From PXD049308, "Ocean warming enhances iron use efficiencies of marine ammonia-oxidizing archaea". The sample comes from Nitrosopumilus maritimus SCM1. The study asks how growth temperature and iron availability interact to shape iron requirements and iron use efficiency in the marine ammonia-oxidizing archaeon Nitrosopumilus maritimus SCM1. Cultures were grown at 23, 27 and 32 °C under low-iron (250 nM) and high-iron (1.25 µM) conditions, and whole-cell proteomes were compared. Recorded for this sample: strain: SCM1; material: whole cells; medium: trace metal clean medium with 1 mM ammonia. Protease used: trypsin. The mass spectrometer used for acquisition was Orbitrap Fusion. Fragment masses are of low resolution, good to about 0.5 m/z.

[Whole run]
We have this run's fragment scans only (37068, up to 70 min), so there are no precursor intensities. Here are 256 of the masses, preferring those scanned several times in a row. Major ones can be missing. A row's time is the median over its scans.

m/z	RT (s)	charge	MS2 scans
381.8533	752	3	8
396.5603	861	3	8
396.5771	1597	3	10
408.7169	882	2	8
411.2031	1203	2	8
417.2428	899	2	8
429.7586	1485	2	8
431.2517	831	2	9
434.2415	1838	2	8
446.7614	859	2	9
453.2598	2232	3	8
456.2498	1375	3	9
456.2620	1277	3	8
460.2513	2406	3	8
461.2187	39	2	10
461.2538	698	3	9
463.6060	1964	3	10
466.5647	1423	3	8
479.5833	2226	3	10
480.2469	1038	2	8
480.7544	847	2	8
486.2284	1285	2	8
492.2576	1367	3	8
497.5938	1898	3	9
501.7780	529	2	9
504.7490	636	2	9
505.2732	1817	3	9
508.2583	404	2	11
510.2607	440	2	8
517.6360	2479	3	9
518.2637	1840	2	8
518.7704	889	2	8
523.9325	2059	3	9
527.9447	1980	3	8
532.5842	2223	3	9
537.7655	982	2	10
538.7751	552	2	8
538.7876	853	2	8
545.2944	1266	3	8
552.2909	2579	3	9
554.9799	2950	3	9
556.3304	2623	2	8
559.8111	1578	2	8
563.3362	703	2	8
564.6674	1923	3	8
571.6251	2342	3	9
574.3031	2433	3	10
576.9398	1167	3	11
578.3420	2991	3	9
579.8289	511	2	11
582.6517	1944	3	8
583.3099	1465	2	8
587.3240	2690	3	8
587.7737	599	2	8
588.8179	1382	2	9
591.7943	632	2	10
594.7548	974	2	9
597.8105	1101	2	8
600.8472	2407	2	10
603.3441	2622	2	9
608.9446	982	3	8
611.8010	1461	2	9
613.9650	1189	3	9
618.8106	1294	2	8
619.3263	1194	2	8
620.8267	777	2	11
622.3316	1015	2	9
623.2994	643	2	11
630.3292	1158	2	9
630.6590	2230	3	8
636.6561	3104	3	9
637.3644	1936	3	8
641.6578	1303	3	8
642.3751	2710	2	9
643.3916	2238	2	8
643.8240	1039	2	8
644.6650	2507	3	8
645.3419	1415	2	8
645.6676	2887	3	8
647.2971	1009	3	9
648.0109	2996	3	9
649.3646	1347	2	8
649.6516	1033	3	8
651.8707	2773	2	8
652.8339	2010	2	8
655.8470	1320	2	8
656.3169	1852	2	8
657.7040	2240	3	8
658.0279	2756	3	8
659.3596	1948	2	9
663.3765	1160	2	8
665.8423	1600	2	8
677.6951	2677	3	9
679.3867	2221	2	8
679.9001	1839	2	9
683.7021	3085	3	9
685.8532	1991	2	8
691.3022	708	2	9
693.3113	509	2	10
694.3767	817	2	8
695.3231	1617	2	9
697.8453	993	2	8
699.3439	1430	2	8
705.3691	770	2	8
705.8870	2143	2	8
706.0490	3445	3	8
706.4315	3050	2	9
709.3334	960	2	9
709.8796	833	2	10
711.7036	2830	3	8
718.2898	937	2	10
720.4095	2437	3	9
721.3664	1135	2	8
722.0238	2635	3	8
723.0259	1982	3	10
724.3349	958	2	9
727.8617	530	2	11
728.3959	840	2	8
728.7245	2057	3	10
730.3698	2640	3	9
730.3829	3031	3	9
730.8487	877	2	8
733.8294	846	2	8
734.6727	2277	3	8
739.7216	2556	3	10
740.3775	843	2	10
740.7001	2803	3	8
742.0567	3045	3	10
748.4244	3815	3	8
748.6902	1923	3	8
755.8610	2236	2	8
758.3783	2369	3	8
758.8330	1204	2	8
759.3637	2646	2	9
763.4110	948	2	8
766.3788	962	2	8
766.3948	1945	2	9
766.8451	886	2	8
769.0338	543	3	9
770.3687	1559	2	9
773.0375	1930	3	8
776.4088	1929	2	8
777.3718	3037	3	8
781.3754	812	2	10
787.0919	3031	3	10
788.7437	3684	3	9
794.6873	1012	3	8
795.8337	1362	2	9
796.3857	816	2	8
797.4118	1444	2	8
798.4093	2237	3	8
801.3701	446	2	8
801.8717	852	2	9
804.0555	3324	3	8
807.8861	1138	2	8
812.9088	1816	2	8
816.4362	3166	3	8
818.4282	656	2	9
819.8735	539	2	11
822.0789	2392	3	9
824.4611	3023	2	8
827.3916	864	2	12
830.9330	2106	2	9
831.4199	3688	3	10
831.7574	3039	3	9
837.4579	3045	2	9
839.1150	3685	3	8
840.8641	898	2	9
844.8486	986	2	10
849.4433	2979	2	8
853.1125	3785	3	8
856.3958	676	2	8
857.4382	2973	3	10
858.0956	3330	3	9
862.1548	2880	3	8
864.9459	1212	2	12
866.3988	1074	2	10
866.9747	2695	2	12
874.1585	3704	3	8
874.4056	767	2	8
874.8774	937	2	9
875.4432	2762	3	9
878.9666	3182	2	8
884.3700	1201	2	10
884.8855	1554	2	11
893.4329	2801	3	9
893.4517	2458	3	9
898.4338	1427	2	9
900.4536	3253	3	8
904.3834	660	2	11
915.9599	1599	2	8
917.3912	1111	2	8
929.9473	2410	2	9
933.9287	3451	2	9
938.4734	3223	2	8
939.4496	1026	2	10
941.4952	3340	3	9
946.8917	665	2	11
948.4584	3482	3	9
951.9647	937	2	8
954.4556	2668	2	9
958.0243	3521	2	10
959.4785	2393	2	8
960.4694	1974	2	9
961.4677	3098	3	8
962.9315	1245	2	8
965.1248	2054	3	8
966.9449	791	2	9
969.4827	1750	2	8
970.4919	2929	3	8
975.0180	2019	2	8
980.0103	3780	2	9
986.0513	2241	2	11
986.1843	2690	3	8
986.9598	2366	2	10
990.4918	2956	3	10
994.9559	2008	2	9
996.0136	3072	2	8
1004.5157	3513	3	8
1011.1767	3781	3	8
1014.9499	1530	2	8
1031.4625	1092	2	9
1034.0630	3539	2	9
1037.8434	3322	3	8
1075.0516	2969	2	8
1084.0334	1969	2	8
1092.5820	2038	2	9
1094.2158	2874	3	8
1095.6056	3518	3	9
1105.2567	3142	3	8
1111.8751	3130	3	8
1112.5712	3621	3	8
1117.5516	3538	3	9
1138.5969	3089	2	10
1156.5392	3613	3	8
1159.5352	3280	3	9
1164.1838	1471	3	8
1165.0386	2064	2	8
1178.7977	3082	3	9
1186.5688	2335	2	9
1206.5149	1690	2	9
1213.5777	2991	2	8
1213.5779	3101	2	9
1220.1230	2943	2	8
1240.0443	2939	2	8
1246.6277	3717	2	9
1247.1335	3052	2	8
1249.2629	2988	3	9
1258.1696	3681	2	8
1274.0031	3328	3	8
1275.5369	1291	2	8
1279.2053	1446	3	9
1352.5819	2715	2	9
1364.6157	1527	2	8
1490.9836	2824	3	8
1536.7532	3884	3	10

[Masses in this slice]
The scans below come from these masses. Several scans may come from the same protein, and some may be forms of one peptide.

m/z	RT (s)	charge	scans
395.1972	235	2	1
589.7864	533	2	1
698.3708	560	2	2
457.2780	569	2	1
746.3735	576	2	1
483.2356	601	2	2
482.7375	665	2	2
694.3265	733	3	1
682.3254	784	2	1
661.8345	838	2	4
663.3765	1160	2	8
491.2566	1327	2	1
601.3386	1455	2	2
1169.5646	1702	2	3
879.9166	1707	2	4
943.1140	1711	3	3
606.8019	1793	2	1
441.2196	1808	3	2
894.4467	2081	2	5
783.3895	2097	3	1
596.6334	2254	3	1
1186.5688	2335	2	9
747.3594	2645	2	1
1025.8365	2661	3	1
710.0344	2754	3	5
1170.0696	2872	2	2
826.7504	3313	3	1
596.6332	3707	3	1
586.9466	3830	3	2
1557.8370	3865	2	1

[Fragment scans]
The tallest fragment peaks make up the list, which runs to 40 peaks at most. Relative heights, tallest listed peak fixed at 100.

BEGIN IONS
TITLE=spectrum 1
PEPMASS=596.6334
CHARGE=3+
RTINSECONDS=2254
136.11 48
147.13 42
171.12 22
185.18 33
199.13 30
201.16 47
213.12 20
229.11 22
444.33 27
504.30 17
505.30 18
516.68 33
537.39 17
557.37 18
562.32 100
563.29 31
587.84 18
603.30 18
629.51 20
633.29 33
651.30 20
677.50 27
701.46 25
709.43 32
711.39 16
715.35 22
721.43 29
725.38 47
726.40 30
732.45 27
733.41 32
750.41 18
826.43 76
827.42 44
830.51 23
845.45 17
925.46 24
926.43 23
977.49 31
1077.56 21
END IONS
Fragment assignments:
  505.30 y4
  562.32 y5
  725.38 y6
  826.43 y7
  925.46 y8
  701.46 y12^2+
  229.11 b2
  651.30 b6
  732.45 b7-H2O
  201.16 a2
  633.29 b6-H2O or b12-H2O^2+
  750.41 b7 or b14^2+
  136.11 Imm-Y
  563.29 y5 iso1
  827.42 y7 iso1
ID: VEGTYTVIVTYGSENR [99%]

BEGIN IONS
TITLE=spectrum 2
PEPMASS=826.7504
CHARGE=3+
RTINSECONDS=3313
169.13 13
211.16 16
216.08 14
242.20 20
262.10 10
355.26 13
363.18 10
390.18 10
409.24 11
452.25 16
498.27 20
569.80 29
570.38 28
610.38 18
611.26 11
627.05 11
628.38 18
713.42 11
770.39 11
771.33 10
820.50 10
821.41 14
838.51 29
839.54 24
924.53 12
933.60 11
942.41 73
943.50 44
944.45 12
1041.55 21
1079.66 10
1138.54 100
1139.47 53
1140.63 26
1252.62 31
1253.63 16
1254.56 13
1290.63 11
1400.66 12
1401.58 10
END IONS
Fragment assignments:
  409.24 y3
  770.39 y6
  942.41 y8
  1041.55 y9
  1138.54 y10
  569.80 y10^2+
  1252.62 y11
  627.05 y11^2+
  628.38 b6
  838.51 b8
  1079.66 b10
  498.27 b5-NH3
  610.38 b6-H2O
  820.50 b8-H2O
  933.60 b9-H2O
  943.50 y8 iso1
  1139.47 y10 iso1
  1253.63 y11 iso1
ID: QTGIDLPIIQFNPVGDTMESFR [90%]

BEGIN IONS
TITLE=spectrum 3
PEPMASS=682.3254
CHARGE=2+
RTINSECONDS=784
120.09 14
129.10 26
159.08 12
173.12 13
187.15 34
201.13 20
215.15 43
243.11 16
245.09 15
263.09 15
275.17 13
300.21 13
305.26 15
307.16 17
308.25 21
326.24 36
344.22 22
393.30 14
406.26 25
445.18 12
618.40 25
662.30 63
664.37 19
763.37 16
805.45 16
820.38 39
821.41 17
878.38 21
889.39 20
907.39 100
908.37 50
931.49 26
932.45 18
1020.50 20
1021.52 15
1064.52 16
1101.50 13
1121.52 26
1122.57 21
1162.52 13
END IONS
Fragment assignments:
  307.16 y2
  662.30 y5
  763.37 y6
  820.38 y7
  907.39 y8
  1020.50 y9
  1121.52 y10
  243.11 b2
  344.22 b3
  129.10 y1-H2O
  889.39 y8-H2O
  445.18 y8-H2O^2+
  326.24 b3-H2O
  215.15 a2
  821.41 y7 iso1
  908.37 y8 iso1
  1021.52 y9 iso1
  1122.57 y10 iso1
ID: ELTISGTPEEC(cam)K [99%]

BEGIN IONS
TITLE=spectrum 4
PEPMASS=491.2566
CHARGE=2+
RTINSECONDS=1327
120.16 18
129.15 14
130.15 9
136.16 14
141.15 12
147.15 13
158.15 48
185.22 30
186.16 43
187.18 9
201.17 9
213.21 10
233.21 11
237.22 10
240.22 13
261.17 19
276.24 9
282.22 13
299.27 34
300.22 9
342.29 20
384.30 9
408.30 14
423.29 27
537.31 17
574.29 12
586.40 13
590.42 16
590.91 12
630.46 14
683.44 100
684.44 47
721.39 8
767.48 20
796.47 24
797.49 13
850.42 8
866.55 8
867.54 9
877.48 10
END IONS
Fragment assignments:
  147.15 y1
  276.24 y2
  423.29 y3
  586.40 y4
  683.44 y5
  342.29 y5^2+
  796.47 y6
  867.54 y7
  186.16 b2
  299.27 b3
  129.15 y1-H2O
  282.22 b3-NH3
  158.15 a2
  120.16 Imm-F
  136.16 Imm-Y
  684.44 y5 iso1
  797.49 y6 iso1
ID: NALPYFEK [99%]

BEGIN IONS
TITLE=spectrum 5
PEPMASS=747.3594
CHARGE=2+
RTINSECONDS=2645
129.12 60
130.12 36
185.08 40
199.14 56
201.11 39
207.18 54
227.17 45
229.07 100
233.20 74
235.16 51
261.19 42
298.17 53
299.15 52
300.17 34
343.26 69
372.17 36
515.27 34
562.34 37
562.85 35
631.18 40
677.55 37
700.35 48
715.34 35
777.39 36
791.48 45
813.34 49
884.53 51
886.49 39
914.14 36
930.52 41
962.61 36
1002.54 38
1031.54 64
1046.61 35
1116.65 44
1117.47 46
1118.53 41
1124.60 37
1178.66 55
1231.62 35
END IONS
Fragment assignments:
  700.35 y5
  813.34 y6
  884.53 y7
  1031.54 y8
  1178.66 y9
  229.07 b2
  129.12 y1-H2O
  298.17 b3-H2O
  201.11 a2
ID: NNSFFAINEYFK [99%]

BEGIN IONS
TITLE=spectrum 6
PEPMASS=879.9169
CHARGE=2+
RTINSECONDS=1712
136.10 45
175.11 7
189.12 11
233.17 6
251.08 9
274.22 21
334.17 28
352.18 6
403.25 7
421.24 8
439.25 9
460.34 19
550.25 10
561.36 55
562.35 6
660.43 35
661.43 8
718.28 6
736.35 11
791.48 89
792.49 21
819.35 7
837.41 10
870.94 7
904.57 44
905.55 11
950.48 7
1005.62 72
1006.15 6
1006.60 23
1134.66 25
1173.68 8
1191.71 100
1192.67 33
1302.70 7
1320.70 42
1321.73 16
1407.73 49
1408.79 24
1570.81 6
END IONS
Fragment assignments:
  175.11 y1
  274.22 y2
  403.25 y3
  460.34 y4
  561.36 y5
  660.43 y6
  791.48 y7
  904.57 y8
  1005.62 y9
  1134.66 y10
  1191.71 y11
  1320.70 y12
  1407.73 y13
  1570.81 y14
  189.12 b2
  352.18 b3
  439.25 b4
  1173.68 y11-H2O
  1302.70 y12-H2O
  334.17 b3-H2O
  421.24 b4-H2O
  550.25 b5-H2O
  736.35 b7-H2O
  837.41 b8-H2O
  950.48 b9-H2O
  870.94 p-H2O^2+
  136.10 Imm-Y
  562.35 y5 iso1
  661.43 y6 iso1
  792.49 y7 iso1
  905.55 y8 iso1
  1192.67 y11 iso1
  1321.73 y12 iso1
  1408.79 y13 iso1
ID: TSYSEGETIMVTGEVR [99%]

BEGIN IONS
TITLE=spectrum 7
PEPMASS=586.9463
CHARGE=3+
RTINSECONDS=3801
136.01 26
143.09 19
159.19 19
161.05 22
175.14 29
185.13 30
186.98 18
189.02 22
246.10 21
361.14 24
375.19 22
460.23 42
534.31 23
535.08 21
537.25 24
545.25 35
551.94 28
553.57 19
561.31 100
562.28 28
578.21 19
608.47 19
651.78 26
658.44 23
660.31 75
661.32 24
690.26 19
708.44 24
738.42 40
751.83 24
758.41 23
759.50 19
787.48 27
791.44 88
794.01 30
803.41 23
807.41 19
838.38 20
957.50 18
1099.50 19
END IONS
The same neutral mass as scan 6, at another charge, but 35 min later. The peaks in common include that scan's b2, y1, y4, y5, y6 and y7.
Fragment assignments:
  175.14 y1
  460.23 y4
  561.31 y5
  660.31 y6
  791.44 y7
  189.02 b2
  1099.50 b10
  651.78 y12-H2O^2+
  161.05 a2
  136.01 Imm-Y
  562.28 y5 iso1
  661.32 y6 iso1
ID: TSYSEGETIMVTGEVR [90%]

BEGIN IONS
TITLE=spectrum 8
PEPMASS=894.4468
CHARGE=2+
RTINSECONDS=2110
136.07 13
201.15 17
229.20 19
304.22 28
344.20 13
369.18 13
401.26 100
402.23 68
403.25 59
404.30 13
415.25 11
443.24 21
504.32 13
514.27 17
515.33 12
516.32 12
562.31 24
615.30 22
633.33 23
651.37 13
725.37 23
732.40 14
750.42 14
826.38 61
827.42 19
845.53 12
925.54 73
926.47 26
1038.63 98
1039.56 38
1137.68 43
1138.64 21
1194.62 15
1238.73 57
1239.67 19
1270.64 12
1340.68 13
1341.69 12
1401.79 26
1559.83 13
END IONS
Same neutral mass as scan 1, at another charge, but 2 min earlier. Shared peaks include that scan's b2, b6, y5, y6, y7 and y8.
Fragment assignments:
  562.31 y5
  725.37 y6
  826.38 y7
  925.54 y8
  1038.63 y9
  1137.68 y10
  1238.73 y11
  1401.79 y12
  1559.83 y14
  229.20 b2
  651.37 b6
  750.42 b7
  401.26 y3-NH3
  369.18 b4-H2O
  633.33 b6-H2O
  732.40 b7-H2O
  845.53 b8-H2O
  201.15 a2
  136.07 Imm-Y
  827.42 y7 iso1
  926.47 y8 iso1
  1039.56 y9 iso1
  1138.64 y10 iso1
  1239.67 y11 iso1
ID: VEGTYTVIVTYGSENR [99%]

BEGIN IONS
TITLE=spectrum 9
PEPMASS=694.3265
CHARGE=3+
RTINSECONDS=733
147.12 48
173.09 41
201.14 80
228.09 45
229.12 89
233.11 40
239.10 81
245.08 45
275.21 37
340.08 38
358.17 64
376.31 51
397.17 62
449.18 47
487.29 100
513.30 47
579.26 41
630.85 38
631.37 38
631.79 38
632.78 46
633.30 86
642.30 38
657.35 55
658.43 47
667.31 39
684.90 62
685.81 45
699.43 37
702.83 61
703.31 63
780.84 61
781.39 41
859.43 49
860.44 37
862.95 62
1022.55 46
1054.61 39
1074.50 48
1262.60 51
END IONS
Fragment assignments:
  147.12 y1
  275.21 y2
  376.31 y3
  513.30 y4
  699.43 y6
  859.43 y7
  1074.50 y10
  1262.60 y12
  667.31 y13^2+
  703.31 y14^2+
  780.84 y16^2+
  229.12 b2
  358.17 b3
  201.14 a2
ID: LDEYGVAASTGSAC(cam)SVHTQK [99%]

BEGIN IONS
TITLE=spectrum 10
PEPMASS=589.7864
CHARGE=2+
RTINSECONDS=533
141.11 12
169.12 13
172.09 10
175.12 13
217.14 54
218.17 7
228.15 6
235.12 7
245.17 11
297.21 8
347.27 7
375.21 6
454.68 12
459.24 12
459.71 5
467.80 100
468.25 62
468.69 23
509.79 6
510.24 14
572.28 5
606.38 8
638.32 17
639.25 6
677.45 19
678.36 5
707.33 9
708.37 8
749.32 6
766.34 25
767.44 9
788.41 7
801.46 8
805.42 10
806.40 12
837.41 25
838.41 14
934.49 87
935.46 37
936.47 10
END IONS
Fragment assignments:
  175.12 y1
  510.24 y4
  638.32 y5
  766.34 y6
  837.41 y7
  934.49 y8
  467.80 y8^2+
  245.17 b2
  749.32 y6-NH3
  228.15 b2-NH3
  217.14 a2
  639.25 y5 iso1
  767.44 y6 iso1
  838.41 y7 iso1
  935.46 y8 iso1
ID: MLPAQQGYDR [99%]

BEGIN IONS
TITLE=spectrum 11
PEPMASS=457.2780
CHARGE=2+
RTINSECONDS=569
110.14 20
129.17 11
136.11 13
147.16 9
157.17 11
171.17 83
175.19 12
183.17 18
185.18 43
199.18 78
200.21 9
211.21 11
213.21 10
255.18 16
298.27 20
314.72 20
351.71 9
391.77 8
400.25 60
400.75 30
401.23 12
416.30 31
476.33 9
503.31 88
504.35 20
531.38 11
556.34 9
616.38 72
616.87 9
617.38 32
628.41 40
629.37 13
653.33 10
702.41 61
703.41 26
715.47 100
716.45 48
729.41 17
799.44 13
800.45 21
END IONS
Fragment assignments:
  175.19 y1
  416.30 y4
  503.31 y5
  616.38 y6
  715.47 y7
  199.18 b2
  298.27 b3
  157.17 y1-H2O
  255.18 y2-NH3
  171.17 a2
  504.35 y5 iso1
  716.45 y7 iso1
ID: VVVISGSPR [99%]

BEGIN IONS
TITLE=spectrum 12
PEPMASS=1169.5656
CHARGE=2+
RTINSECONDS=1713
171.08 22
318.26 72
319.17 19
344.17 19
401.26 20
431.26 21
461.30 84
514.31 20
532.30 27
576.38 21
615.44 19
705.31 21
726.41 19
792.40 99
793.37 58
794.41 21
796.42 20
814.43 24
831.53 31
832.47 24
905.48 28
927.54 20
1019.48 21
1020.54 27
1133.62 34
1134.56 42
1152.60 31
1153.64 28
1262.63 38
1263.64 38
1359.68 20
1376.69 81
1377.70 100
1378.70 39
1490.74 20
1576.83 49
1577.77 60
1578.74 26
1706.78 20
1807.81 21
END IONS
Fragment assignments:
  461.30 y4
  576.38 y5
  705.31 y6
  792.40 y7
  905.48 y8
  1019.48 y9
  1133.62 y10
  1262.63 y11
  1376.69 y12
  1576.83 y14
  171.08 b2
  318.26 b3
  431.26 b4
  532.30 b5
  1359.68 y12-NH3
  514.31 b5-H2O
  615.44 b6-H2O
  831.53 b8-H2O
  793.37 y7 iso1
  1577.77 y14 iso1
ID: AVFLTTESINENNISEDGQTR [99%]

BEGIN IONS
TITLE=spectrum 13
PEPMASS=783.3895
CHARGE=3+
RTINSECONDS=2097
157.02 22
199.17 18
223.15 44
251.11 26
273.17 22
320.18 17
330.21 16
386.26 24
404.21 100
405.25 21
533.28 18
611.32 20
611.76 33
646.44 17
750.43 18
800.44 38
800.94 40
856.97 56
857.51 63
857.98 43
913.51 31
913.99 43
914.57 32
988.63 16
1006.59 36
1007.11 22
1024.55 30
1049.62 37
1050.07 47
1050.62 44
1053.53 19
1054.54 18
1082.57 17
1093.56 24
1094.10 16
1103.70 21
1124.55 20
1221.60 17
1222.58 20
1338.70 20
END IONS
Fragment assignments:
  404.21 y3
  533.28 y4
  646.44 y5
  1082.57 y9
  800.44 y14^2+
  856.97 y15^2+
  913.51 y16^2+
  1049.62 y19^2+
  251.11 b2
  1024.55 b10
  386.26 y3-H2O
  320.18 b3-H2O
  223.15 a2
  405.25 y3 iso1
ID: YSSGQIITSSIEHDAILEPC(cam)K [90%]

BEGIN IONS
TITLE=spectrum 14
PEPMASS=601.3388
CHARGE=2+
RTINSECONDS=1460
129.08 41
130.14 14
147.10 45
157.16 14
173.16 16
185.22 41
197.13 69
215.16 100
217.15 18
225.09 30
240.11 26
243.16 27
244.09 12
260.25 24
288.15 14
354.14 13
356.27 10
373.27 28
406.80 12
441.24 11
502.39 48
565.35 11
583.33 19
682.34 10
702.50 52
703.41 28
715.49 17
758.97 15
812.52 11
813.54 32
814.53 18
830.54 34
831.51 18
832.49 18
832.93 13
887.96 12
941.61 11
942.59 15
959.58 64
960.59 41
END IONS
Fragment assignments:
  147.10 y1
  260.25 y2
  373.27 y3
  502.39 y4
  702.50 y6
  830.54 y7
  959.58 y8
  243.16 b2
  129.08 y1-H2O
  356.27 y3-NH3
  812.52 y7-H2O
  813.54 y7-NH3
  406.80 y7-H2O^2+
  941.61 y8-H2O
  225.09 b2-H2O
  354.14 b3-H2O
  583.33 b5-H2O
  682.34 b6-H2O
  215.16 a2
  942.59 b8 or y8-NH3
  703.41 y6 iso1
  814.53 y7-NH3 iso1
  831.51 y7 iso1
  960.59 y8 iso1
ID: EIEQTVEILK [99%]

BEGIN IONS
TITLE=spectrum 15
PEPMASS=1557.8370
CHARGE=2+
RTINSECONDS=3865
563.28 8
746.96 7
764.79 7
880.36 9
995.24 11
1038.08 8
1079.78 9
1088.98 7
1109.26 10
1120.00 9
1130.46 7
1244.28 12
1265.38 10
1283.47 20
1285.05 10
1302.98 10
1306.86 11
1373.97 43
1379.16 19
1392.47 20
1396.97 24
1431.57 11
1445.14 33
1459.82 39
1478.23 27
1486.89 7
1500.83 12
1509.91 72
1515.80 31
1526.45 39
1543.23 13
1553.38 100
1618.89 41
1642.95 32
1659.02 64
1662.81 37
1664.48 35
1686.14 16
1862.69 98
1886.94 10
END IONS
Fragment assignments: none
ID: DLYAGTPVSLIVTSPNGSIVAIDQITVGADK [60%]

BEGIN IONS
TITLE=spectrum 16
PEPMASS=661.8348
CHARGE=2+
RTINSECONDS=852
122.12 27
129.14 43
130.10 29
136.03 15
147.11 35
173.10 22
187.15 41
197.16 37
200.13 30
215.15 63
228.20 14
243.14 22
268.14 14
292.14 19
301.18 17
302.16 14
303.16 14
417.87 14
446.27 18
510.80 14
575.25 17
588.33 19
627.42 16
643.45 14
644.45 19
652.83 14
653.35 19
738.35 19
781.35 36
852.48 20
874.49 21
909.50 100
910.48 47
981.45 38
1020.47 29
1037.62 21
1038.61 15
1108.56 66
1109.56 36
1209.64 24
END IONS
Fragment assignments:
  147.11 y1
  446.27 y4
  575.25 y5
  738.35 y6
  852.48 y7
  909.50 y8
  1037.62 y9
  1108.56 y10
  1209.64 y11
  215.15 b2
  129.14 y1-H2O
  243.14 y2-NH3
  417.87 y7-H2O^2+
  1020.47 y9-NH3
  197.16 b2-H2O
  268.14 b3-H2O
  187.15 a2
  652.83 p-H2O^2+
  136.03 Imm-Y
  910.48 y8 iso1
  1038.61 y9 iso1
  1109.56 y10 iso1
ID: LTAQGNYEDAIK [99%]

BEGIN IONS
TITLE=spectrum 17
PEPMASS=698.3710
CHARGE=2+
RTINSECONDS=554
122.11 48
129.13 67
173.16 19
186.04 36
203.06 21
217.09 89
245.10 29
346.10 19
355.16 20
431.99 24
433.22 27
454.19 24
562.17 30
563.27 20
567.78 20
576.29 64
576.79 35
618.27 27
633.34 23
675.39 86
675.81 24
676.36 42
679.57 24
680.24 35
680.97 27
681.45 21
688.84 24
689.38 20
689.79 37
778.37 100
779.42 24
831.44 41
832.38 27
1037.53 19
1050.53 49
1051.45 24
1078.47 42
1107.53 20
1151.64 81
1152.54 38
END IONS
Fragment assignments:
  454.19 y4
  778.37 y7
  1050.53 y10
  1151.64 y11
  576.29 y11^2+
  633.34 y12^2+
  245.10 b2
  346.10 b3
  433.22 b4
  618.27 b6
  129.13 y1-H2O
  186.04 y2-H2O
  217.09 a2
  689.79 p-H2O^2+
  779.42 y7 iso1
  1051.45 y10 iso1
  1152.54 y11 iso1
ID: MITSGKPINYSGK [99%]

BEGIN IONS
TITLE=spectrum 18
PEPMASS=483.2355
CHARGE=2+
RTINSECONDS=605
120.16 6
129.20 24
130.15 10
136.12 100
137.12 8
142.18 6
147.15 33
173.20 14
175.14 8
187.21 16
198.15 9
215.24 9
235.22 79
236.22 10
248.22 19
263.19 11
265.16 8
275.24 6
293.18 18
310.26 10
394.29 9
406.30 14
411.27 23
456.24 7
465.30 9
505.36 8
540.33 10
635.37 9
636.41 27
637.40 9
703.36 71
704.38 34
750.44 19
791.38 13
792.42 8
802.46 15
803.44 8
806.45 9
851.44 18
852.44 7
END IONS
Fragment assignments:
  147.15 y1
  248.22 y2
  411.27 y3
  540.33 y4
  703.36 y5
  802.46 y6
  263.19 b2
  129.20 y1-H2O
  394.29 y3-NH3
  235.22 a2
  791.38 a6
  704.38 y5 iso1
  803.44 y6 iso1
ID: YVYEYTK [99%]

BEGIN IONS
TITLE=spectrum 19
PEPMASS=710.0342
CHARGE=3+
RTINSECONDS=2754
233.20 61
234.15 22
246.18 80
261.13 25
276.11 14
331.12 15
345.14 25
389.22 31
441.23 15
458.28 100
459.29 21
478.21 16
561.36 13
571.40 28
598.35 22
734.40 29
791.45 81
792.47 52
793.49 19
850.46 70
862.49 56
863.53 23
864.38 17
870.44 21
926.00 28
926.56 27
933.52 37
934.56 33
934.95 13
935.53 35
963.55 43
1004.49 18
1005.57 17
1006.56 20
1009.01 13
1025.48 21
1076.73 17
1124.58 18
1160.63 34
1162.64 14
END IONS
Fragment assignments:
  246.18 y2
  458.28 y4
  571.40 y5
  734.40 y6
  791.45 y7
  862.49 y8
  933.52 y9
  1004.49 y10
  1160.63 y12
  870.44 y17^2+
  934.95 y18^2+
  261.13 b2
  389.22 b3
  1025.48 b9
  1124.58 b10
  598.35 b11^2+
  441.23 y4-NH3
  233.20 a2
  459.29 y4 iso1
  792.47 y7 iso1
  863.53 y8 iso1
ID: IFQIDDHVGVAAAGYIPDAR [99%]

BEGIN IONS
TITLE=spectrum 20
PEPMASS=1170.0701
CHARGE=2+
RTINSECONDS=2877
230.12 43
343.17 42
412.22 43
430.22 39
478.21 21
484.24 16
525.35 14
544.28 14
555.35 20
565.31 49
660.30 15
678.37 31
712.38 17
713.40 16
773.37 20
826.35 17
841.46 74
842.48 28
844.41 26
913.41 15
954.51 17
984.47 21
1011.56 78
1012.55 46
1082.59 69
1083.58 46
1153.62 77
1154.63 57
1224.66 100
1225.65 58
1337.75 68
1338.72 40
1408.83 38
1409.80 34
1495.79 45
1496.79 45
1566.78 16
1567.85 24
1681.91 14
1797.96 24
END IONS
Fragment assignments:
  478.21 y4
  565.31 y5
  678.37 y6
  841.46 y7
  954.51 y8
  1011.56 y9
  1082.59 y10
  1153.62 y11
  1224.66 y12
  1337.75 y13
  1408.83 y14
  1495.79 y15
  1566.78 y16
  1681.91 y17
  230.12 b2
  343.17 b3
  430.22 b4
  773.37 b7
  844.41 b8
  412.22 b4-H2O
  525.35 b5-H2O
  826.35 b8-H2O
  913.41 b9-H2O
  984.47 b10-H2O
  660.30 y6-H2O or y13-H2O^2+
  842.48 y7 iso1
  1012.55 y9 iso1
  1083.58 y10 iso1
  1154.63 y11 iso1
  1225.65 y12 iso1
  1338.72 y13 iso1
  1409.80 y14 iso1
  1496.79 y15 iso1
ID: NDLSLDDASALAAAGIYLSSEDK [99%]

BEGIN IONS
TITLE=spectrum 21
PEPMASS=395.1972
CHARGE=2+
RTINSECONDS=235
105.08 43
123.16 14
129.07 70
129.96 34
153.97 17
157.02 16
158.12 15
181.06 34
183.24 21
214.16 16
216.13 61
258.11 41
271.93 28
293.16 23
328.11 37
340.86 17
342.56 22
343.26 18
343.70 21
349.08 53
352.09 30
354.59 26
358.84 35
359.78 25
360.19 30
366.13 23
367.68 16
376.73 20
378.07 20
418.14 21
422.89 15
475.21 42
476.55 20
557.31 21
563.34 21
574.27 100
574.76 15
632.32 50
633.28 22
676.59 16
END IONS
Fragment assignments:
  360.19 y3
  475.21 y4
  574.27 y5
  216.13 b2
  157.02 y1-H2O
ID: SQVDNAR [99%]

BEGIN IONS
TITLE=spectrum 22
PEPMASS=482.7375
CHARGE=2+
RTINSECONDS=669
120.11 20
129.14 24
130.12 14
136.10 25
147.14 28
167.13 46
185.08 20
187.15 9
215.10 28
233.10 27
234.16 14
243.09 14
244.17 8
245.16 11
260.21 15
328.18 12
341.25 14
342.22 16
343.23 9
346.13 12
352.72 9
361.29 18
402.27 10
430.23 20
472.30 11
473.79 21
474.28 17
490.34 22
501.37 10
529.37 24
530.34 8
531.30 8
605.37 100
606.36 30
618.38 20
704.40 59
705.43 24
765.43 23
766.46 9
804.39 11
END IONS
Fragment assignments:
  147.14 y1
  260.21 y2
  361.29 y3
  490.34 y4
  605.37 y5
  704.40 y6
  352.72 y6^2+
  129.14 y1-H2O
  472.30 y4-H2O
  243.09 b2-H2O
  342.22 b3-H2O
  233.10 a2
  473.79 p-H2O^2+
  606.36 y5 iso1
  705.43 y6 iso1
ID: EMVDETLK [99%]

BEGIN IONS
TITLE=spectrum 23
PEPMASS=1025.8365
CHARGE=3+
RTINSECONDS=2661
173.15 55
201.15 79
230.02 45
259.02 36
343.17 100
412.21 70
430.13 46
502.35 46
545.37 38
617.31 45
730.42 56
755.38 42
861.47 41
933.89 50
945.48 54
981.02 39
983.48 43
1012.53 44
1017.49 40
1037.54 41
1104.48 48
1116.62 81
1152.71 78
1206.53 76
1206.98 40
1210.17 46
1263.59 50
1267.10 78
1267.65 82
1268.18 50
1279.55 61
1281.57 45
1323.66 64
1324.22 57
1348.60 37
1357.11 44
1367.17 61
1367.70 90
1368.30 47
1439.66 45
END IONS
Relative to scan 20, this peptide measures about 736.36 Da heavier. Recurring here: scan 20's b2, b3 and b4.
Fragment assignments:
  755.38 y7
  945.48 y18^2+
  981.02 y19^2+
  1037.54 y20^2+
  1116.62 y22^2+
  1267.10 y25^2+
  1323.66 y26^2+
  1367.17 y27^2+
  230.02 b2
  343.17 b3
  430.13 b4
  412.21 b4-H2O
ID: NDLSLDDASALAAAGIYLSSEDKDGTGHIR [90%]

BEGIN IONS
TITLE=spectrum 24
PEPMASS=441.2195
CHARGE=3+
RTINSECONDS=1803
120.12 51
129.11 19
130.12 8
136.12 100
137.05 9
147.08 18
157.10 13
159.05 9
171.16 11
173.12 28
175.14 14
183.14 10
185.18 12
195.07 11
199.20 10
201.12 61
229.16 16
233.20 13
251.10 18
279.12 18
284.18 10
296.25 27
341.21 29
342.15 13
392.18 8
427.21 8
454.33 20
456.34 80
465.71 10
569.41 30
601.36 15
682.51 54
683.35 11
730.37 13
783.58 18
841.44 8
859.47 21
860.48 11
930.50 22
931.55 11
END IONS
Fragment assignments:
  147.08 y1
  284.18 y2
  341.21 y3
  171.16 y3^2+
  454.33 y4
  601.36 y5
  201.12 y5^3+
  730.37 y6
  859.47 y7
  930.50 y8
  465.71 y8^2+
  279.12 b2
  392.18 b3
  129.11 y1-H2O
  841.44 y7-H2O
  251.10 a2
  120.12 Imm-F
  136.12 Imm-Y
  860.48 y7 iso1
  931.55 y8 iso1
ID: YDLAEEFIGHK [99%]

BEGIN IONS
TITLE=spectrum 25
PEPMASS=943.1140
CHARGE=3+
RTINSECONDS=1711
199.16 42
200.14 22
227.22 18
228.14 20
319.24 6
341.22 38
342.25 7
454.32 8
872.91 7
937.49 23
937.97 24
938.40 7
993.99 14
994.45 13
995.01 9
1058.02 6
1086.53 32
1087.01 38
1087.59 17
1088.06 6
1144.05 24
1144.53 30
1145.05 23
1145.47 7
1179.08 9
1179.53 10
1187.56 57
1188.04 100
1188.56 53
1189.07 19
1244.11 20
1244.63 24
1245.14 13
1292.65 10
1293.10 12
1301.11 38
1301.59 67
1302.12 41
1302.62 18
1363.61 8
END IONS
Fragment assignments:
  319.24 y3
  872.91 y14^2+
  993.99 y16^2+
  1058.02 y17^2+
  1086.53 y18^2+
  1144.05 y19^2+
  1187.56 y20^2+
  1244.11 y21^2+
  1301.11 y22^2+
  227.22 b2
  341.22 b3
  454.32 b4
  199.16 a2
ID: LINLSDGQIEC(cam)YRGPEEEYNQATK [90%]

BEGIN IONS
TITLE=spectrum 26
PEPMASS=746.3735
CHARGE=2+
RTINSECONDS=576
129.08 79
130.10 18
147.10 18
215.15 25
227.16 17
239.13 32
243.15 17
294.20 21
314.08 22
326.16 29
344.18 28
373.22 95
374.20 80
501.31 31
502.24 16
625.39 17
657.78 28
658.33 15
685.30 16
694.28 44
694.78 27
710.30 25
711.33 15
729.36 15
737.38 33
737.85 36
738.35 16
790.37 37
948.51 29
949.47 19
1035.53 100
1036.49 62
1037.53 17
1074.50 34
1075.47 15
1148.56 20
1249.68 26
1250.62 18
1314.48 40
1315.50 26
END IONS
Compared with scan 3, this peptide measures about 128.10 Da heavier. The peaks in common include scan 3's b2 and b3. Moved by the same mass: that scan's y5 to 790.37 (y6 here), y7 to 948.51 (y8 here), y8 to 1035.53 (y9 here), y9 to 1148.56 (y10 here), y10 to 1249.68 (y11 here).
Fragment assignments:
  147.10 y1
  790.37 y6
  948.51 y8
  1035.53 y9
  1148.56 y10
  1249.68 y11
  625.39 y11^2+
  243.15 b2
  344.18 b3
  129.08 y1-H2O
  326.16 b3-H2O
  215.15 a2
  737.85 p-H2O^2+
  949.47 y8 iso1
  1036.49 y9 iso1
  1250.62 y11 iso1
ID: ELTISGTPEEC(cam)KK [99%]

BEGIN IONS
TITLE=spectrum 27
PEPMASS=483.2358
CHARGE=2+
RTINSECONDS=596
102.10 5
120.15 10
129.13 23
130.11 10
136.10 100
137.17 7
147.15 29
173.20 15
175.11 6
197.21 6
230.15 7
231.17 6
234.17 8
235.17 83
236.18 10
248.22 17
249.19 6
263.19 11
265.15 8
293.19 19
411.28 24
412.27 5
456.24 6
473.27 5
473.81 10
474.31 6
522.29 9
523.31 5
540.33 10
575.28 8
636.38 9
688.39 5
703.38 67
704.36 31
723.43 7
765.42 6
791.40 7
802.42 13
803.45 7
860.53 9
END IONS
Same precursor as scan 18 and at about the same time. Shared peaks include that scan's b2, y1, y2, y3, y4, y5 and y6.
Fragment assignments:
  147.15 y1
  248.22 y2
  411.28 y3
  540.33 y4
  703.38 y5
  802.42 y6
  263.19 b2
  129.13 y1-H2O
  230.15 y2-H2O
  522.29 y4-H2O
  235.17 a2
  791.40 a6
  474.31 p-H2O^2+
  412.27 y3 iso1
  704.36 y5 iso1
  803.45 y6 iso1
ID: YVYEYTK [99%]

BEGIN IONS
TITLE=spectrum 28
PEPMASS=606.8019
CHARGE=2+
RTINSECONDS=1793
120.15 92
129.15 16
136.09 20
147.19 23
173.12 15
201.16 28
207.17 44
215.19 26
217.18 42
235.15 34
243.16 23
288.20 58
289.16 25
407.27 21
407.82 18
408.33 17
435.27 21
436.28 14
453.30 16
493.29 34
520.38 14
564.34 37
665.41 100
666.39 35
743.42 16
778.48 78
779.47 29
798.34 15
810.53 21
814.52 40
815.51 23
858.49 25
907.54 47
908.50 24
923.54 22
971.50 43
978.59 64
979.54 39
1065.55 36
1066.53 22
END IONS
Fragment assignments:
  147.19 y1
  436.28 y4
  493.29 y5
  564.34 y6
  665.41 y7
  778.48 y8
  907.54 y9
  978.59 y10
  1065.55 y11
  235.15 b2
  435.27 b4
  129.15 y1-H2O
  217.18 b2-H2O
  288.20 b3-H2O
  207.17 a2
  407.27 a4
  520.38 a5
  666.39 y7 iso1
  779.47 y8 iso1
  908.50 y9 iso1
  979.54 y10 iso1
ID: FSAEITAGGTMK [99%]

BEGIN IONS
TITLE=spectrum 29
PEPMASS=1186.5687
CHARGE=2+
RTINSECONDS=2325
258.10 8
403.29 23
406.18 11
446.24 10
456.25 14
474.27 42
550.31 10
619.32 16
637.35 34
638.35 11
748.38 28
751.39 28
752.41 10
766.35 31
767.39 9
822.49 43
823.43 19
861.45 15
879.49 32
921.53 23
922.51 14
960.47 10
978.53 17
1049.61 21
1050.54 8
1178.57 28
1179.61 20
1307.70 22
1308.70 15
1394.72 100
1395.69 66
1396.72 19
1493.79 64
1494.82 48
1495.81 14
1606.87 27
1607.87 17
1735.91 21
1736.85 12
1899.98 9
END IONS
Fragment assignments:
  403.29 y4
  751.39 y7
  822.49 y8
  921.53 y9
  1049.61 y10
  1178.57 y11
  1307.70 y12
  1394.72 y13
  1493.79 y14
  1606.87 y15
  1735.91 y16
  766.35 b7
  879.49 b8
  978.53 b9
  456.25 b5-H2O
  619.32 b6-H2O
  748.38 b7-H2O
  861.45 b8-H2O
  960.47 b9-H2O
  446.24 a5
  474.27 y5 or b5
  637.35 y6 or b6
  752.41 y7 iso1
  767.39 b7 iso1
  823.43 y8 iso1
  922.51 y9 iso1
  1050.54 y10 iso1
  1179.61 y11 iso1
  1308.70 y12 iso1
  1395.69 y13 iso1
  1494.82 y14 iso1
  1607.87 y15 iso1
  1736.85 y16 iso1
ID: TDSGLYEIVSEEQVANYANAAK [99%]

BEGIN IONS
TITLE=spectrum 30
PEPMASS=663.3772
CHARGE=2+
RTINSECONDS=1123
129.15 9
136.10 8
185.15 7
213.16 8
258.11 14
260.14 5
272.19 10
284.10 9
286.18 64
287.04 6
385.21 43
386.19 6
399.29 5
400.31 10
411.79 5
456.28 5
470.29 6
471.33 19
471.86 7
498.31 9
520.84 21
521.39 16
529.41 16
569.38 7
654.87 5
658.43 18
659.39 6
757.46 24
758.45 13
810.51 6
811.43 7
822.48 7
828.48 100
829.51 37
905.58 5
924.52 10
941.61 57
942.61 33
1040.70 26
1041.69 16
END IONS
Fragment assignments:
  272.19 y2
  400.31 y3
  529.41 y4
  658.43 y5
  757.46 y6
  828.48 y7
  941.61 y8
  471.33 y8^2+
  1040.70 y9
  520.84 y9^2+
  286.18 b3
  385.21 b4
  498.31 b5
  569.38 b6
  810.51 y7-H2O
  811.43 y7-NH3
  924.52 y8-NH3
  258.11 a3
  470.29 a5
  386.19 b4 iso1
  659.39 y5 iso1
  758.45 y6 iso1
  829.51 y7 iso1
  942.61 y8 iso1
  1041.69 y9 iso1
ID: DGIVIAVEEKPR [99%]

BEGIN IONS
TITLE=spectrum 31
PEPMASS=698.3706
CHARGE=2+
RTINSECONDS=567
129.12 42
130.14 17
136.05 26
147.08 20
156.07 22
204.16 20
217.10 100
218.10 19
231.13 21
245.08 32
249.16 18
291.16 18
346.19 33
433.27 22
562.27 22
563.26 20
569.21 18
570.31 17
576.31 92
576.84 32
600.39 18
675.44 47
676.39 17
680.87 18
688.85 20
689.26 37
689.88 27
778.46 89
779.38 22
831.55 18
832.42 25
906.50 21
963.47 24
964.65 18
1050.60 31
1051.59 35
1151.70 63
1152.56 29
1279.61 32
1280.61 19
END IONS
The same precursor as scan 17 and at about the same time. The peaks in common include scan 17's b2, b3, b4, y7, y10, y11 and y11^2+.
Fragment assignments:
  147.08 y1
  204.16 y2
  291.16 y3
  778.46 y7
  906.50 y8
  963.47 y9
  1050.60 y10
  1151.70 y11
  576.31 y11^2+
  245.08 b2
  346.19 b3
  433.27 b4
  129.12 y1-H2O
  600.39 b6-H2O
  217.10 a2
  689.26 p-H2O^2+
  136.05 Imm-Y
  779.38 y7 iso1
  964.65 y9 iso1
  1152.56 y11 iso1
ID: MITSGKPINYSGK [99%]

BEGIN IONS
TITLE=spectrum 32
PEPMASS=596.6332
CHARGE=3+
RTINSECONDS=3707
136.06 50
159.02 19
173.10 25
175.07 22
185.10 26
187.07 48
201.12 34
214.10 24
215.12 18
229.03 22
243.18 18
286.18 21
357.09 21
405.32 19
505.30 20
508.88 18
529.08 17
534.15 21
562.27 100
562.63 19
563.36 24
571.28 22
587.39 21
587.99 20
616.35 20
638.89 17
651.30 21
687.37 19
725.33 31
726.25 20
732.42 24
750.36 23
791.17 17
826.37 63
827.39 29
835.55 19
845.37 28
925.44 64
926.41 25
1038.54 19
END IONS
The same precursor as scan 1, but 24 min later. The peaks in common include that scan's b2, b6, y4, y5, y6, y7 and y8.
Fragment assignments:
  175.07 y1
  505.30 y4
  562.27 y5
  725.33 y6
  826.37 y7
  925.44 y8
  1038.54 y9
  229.03 b2
  286.18 b3
  651.30 b6
  750.36 b7
  732.42 b7-H2O
  201.12 a2
  845.37 y15^2+ or b8-H2O
  136.06 Imm-Y
  827.39 y7 iso1
  926.41 y8 iso1
ID: VEGTYTVIVTYGSENR [99%]

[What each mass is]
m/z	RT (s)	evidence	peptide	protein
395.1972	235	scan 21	SQVDNAR	Proteasome endopeptidase complex (A9A5J6)
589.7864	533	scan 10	MLPAQQGYDR	Proteasome endopeptidase complex (A9A5J6)
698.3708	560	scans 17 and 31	MITSGKPINYSGK	Luciferase family protein (A9A5M7)
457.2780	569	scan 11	VVVISGSPR	NADPH-dependent FMN reductase (A9A2V6)
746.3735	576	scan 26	ELTISGTPEEC(cam)KK	Luciferase family protein (A9A5M7)
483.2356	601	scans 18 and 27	YVYEYTK	NADPH-dependent FMN reductase (A9A2V6)
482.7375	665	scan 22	EMVDETLK	NADPH-dependent FMN reductase (A9A2V6)
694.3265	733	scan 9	LDEYGVAASTGSAC(cam)SVHTQK	cysteine desulfurase (A9A453)
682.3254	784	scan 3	ELTISGTPEEC(cam)K	Luciferase family protein (A9A5M7)
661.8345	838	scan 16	LTAQGNYEDAIK	TPR repeat-containing protein (A9A178)
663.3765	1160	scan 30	DGIVIAVEEKPR	Proteasome endopeptidase complex (A9A5J6)
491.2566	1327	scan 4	NALPYFEK	TPR repeat-containing protein (A9A178)
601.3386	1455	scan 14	EIEQTVEILK	cysteine desulfurase (A9A453)
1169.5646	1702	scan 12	AVFLTTESINENNISEDGQTR	NADPH-dependent FMN reductase (A9A2V6)
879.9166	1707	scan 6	TSYSEGETIMVTGEVR	PEFG-CTERM sorting domain-containing protein (A9A457)
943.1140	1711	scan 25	LINLSDGQIEC(cam)YRGPEEEYNQATK	NADPH-dependent FMN reductase (A9A2V6)
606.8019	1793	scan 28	FSAEITAGGTMK	PEFG-CTERM sorting domain-containing protein (A9A457)
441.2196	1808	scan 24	YDLAEEFIGHK	Tyr recombinase domain-containing protein (A9A2N4)
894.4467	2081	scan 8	VEGTYTVIVTYGSENR	PEFG-CTERM sorting domain-containing protein (A9A457)
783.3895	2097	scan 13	YSSGQIITSSIEHDAILEPC(cam)K	cysteine desulfurase (A9A453)
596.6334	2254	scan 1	VEGTYTVIVTYGSENR	PEFG-CTERM sorting domain-containing protein (A9A457)
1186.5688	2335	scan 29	TDSGLYEIVSEEQVANYANAAK	Proteasome endopeptidase complex (A9A5J6)
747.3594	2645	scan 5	NNSFFAINEYFK	Tyr recombinase domain-containing protein (A9A2N4)
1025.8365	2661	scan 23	NDLSLDDASALAAAGIYLSSEDKDGTGHIR	Proteasome endopeptidase complex (A9A5J6)
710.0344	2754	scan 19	IFQIDDHVGVAAAGYIPDAR	Proteasome endopeptidase complex (A9A5J6)
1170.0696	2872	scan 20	NDLSLDDASALAAAGIYLSSEDK	Proteasome endopeptidase complex (A9A5J6)
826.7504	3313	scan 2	QTGIDLPIIQFNPVGDTMESFR	Luciferase family protein (A9A5M7)
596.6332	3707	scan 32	VEGTYTVIVTYGSENR	PEFG-CTERM sorting domain-containing protein (A9A457)
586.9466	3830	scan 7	TSYSEGETIMVTGEVR	PEFG-CTERM sorting domain-containing protein (A9A457)
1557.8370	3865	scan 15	DLYAGTPVSLIVTSPNGSIVAIDQITVGADK (uncertain)	PEFG-CTERM sorting domain-containing protein (A9A457), if the peptide is right

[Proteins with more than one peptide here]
- Scans 1, 6, 7, 8, 28 and 32: 3 peptides of PEFG-CTERM sorting domain-containing protein (Nmar_0345, A9A457). These scans cover residues 38-53 and 86-113 of its 279 residues. Scan 15 may belong here too.
- Scans 2, 3, 17, 26 and 31: 4 peptides of Luciferase family protein (Nmar_0842, A9A5M7). These scans cover residues 123-135, 272-284 and 291-312 of its 321 residues.
- Scans 4 and 16: 2 peptides of TPR repeat-containing protein (Nmar_0468, A9A178). These scans cover residues 15-26 and 57-64 of its 119 residues.
- Scans 5 and 24: 2 peptides of Tyr recombinase domain-containing protein (Nmar_1377, A9A2N4). These scans cover residues 205-216 and 421-431 of its 505 residues.
- Scans 9, 13 and 14: 3 peptides of cysteine desulfurase (Nmar_0341, A9A453). These scans cover residues 84-104, 308-327 and 358-367 of its 388 residues.
- Scans 10, 19, 20, 21, 23, 29 and 30: 7 peptides of Proteasome endopeptidase complex (Nmar_0811, A9A5J6). These scans cover residues 1-10, 44-55, 66-92, 181-210 and 216-237 of its 245 residues.
- Scans 11, 12, 18, 22, 25 and 27: 5 peptides of NADPH-dependent FMN reductase (Nmar_1737, A9A2V6). These scans cover residues 3-11, 22-28, 36-59, 137-157 and 160-167 of its 174 residues.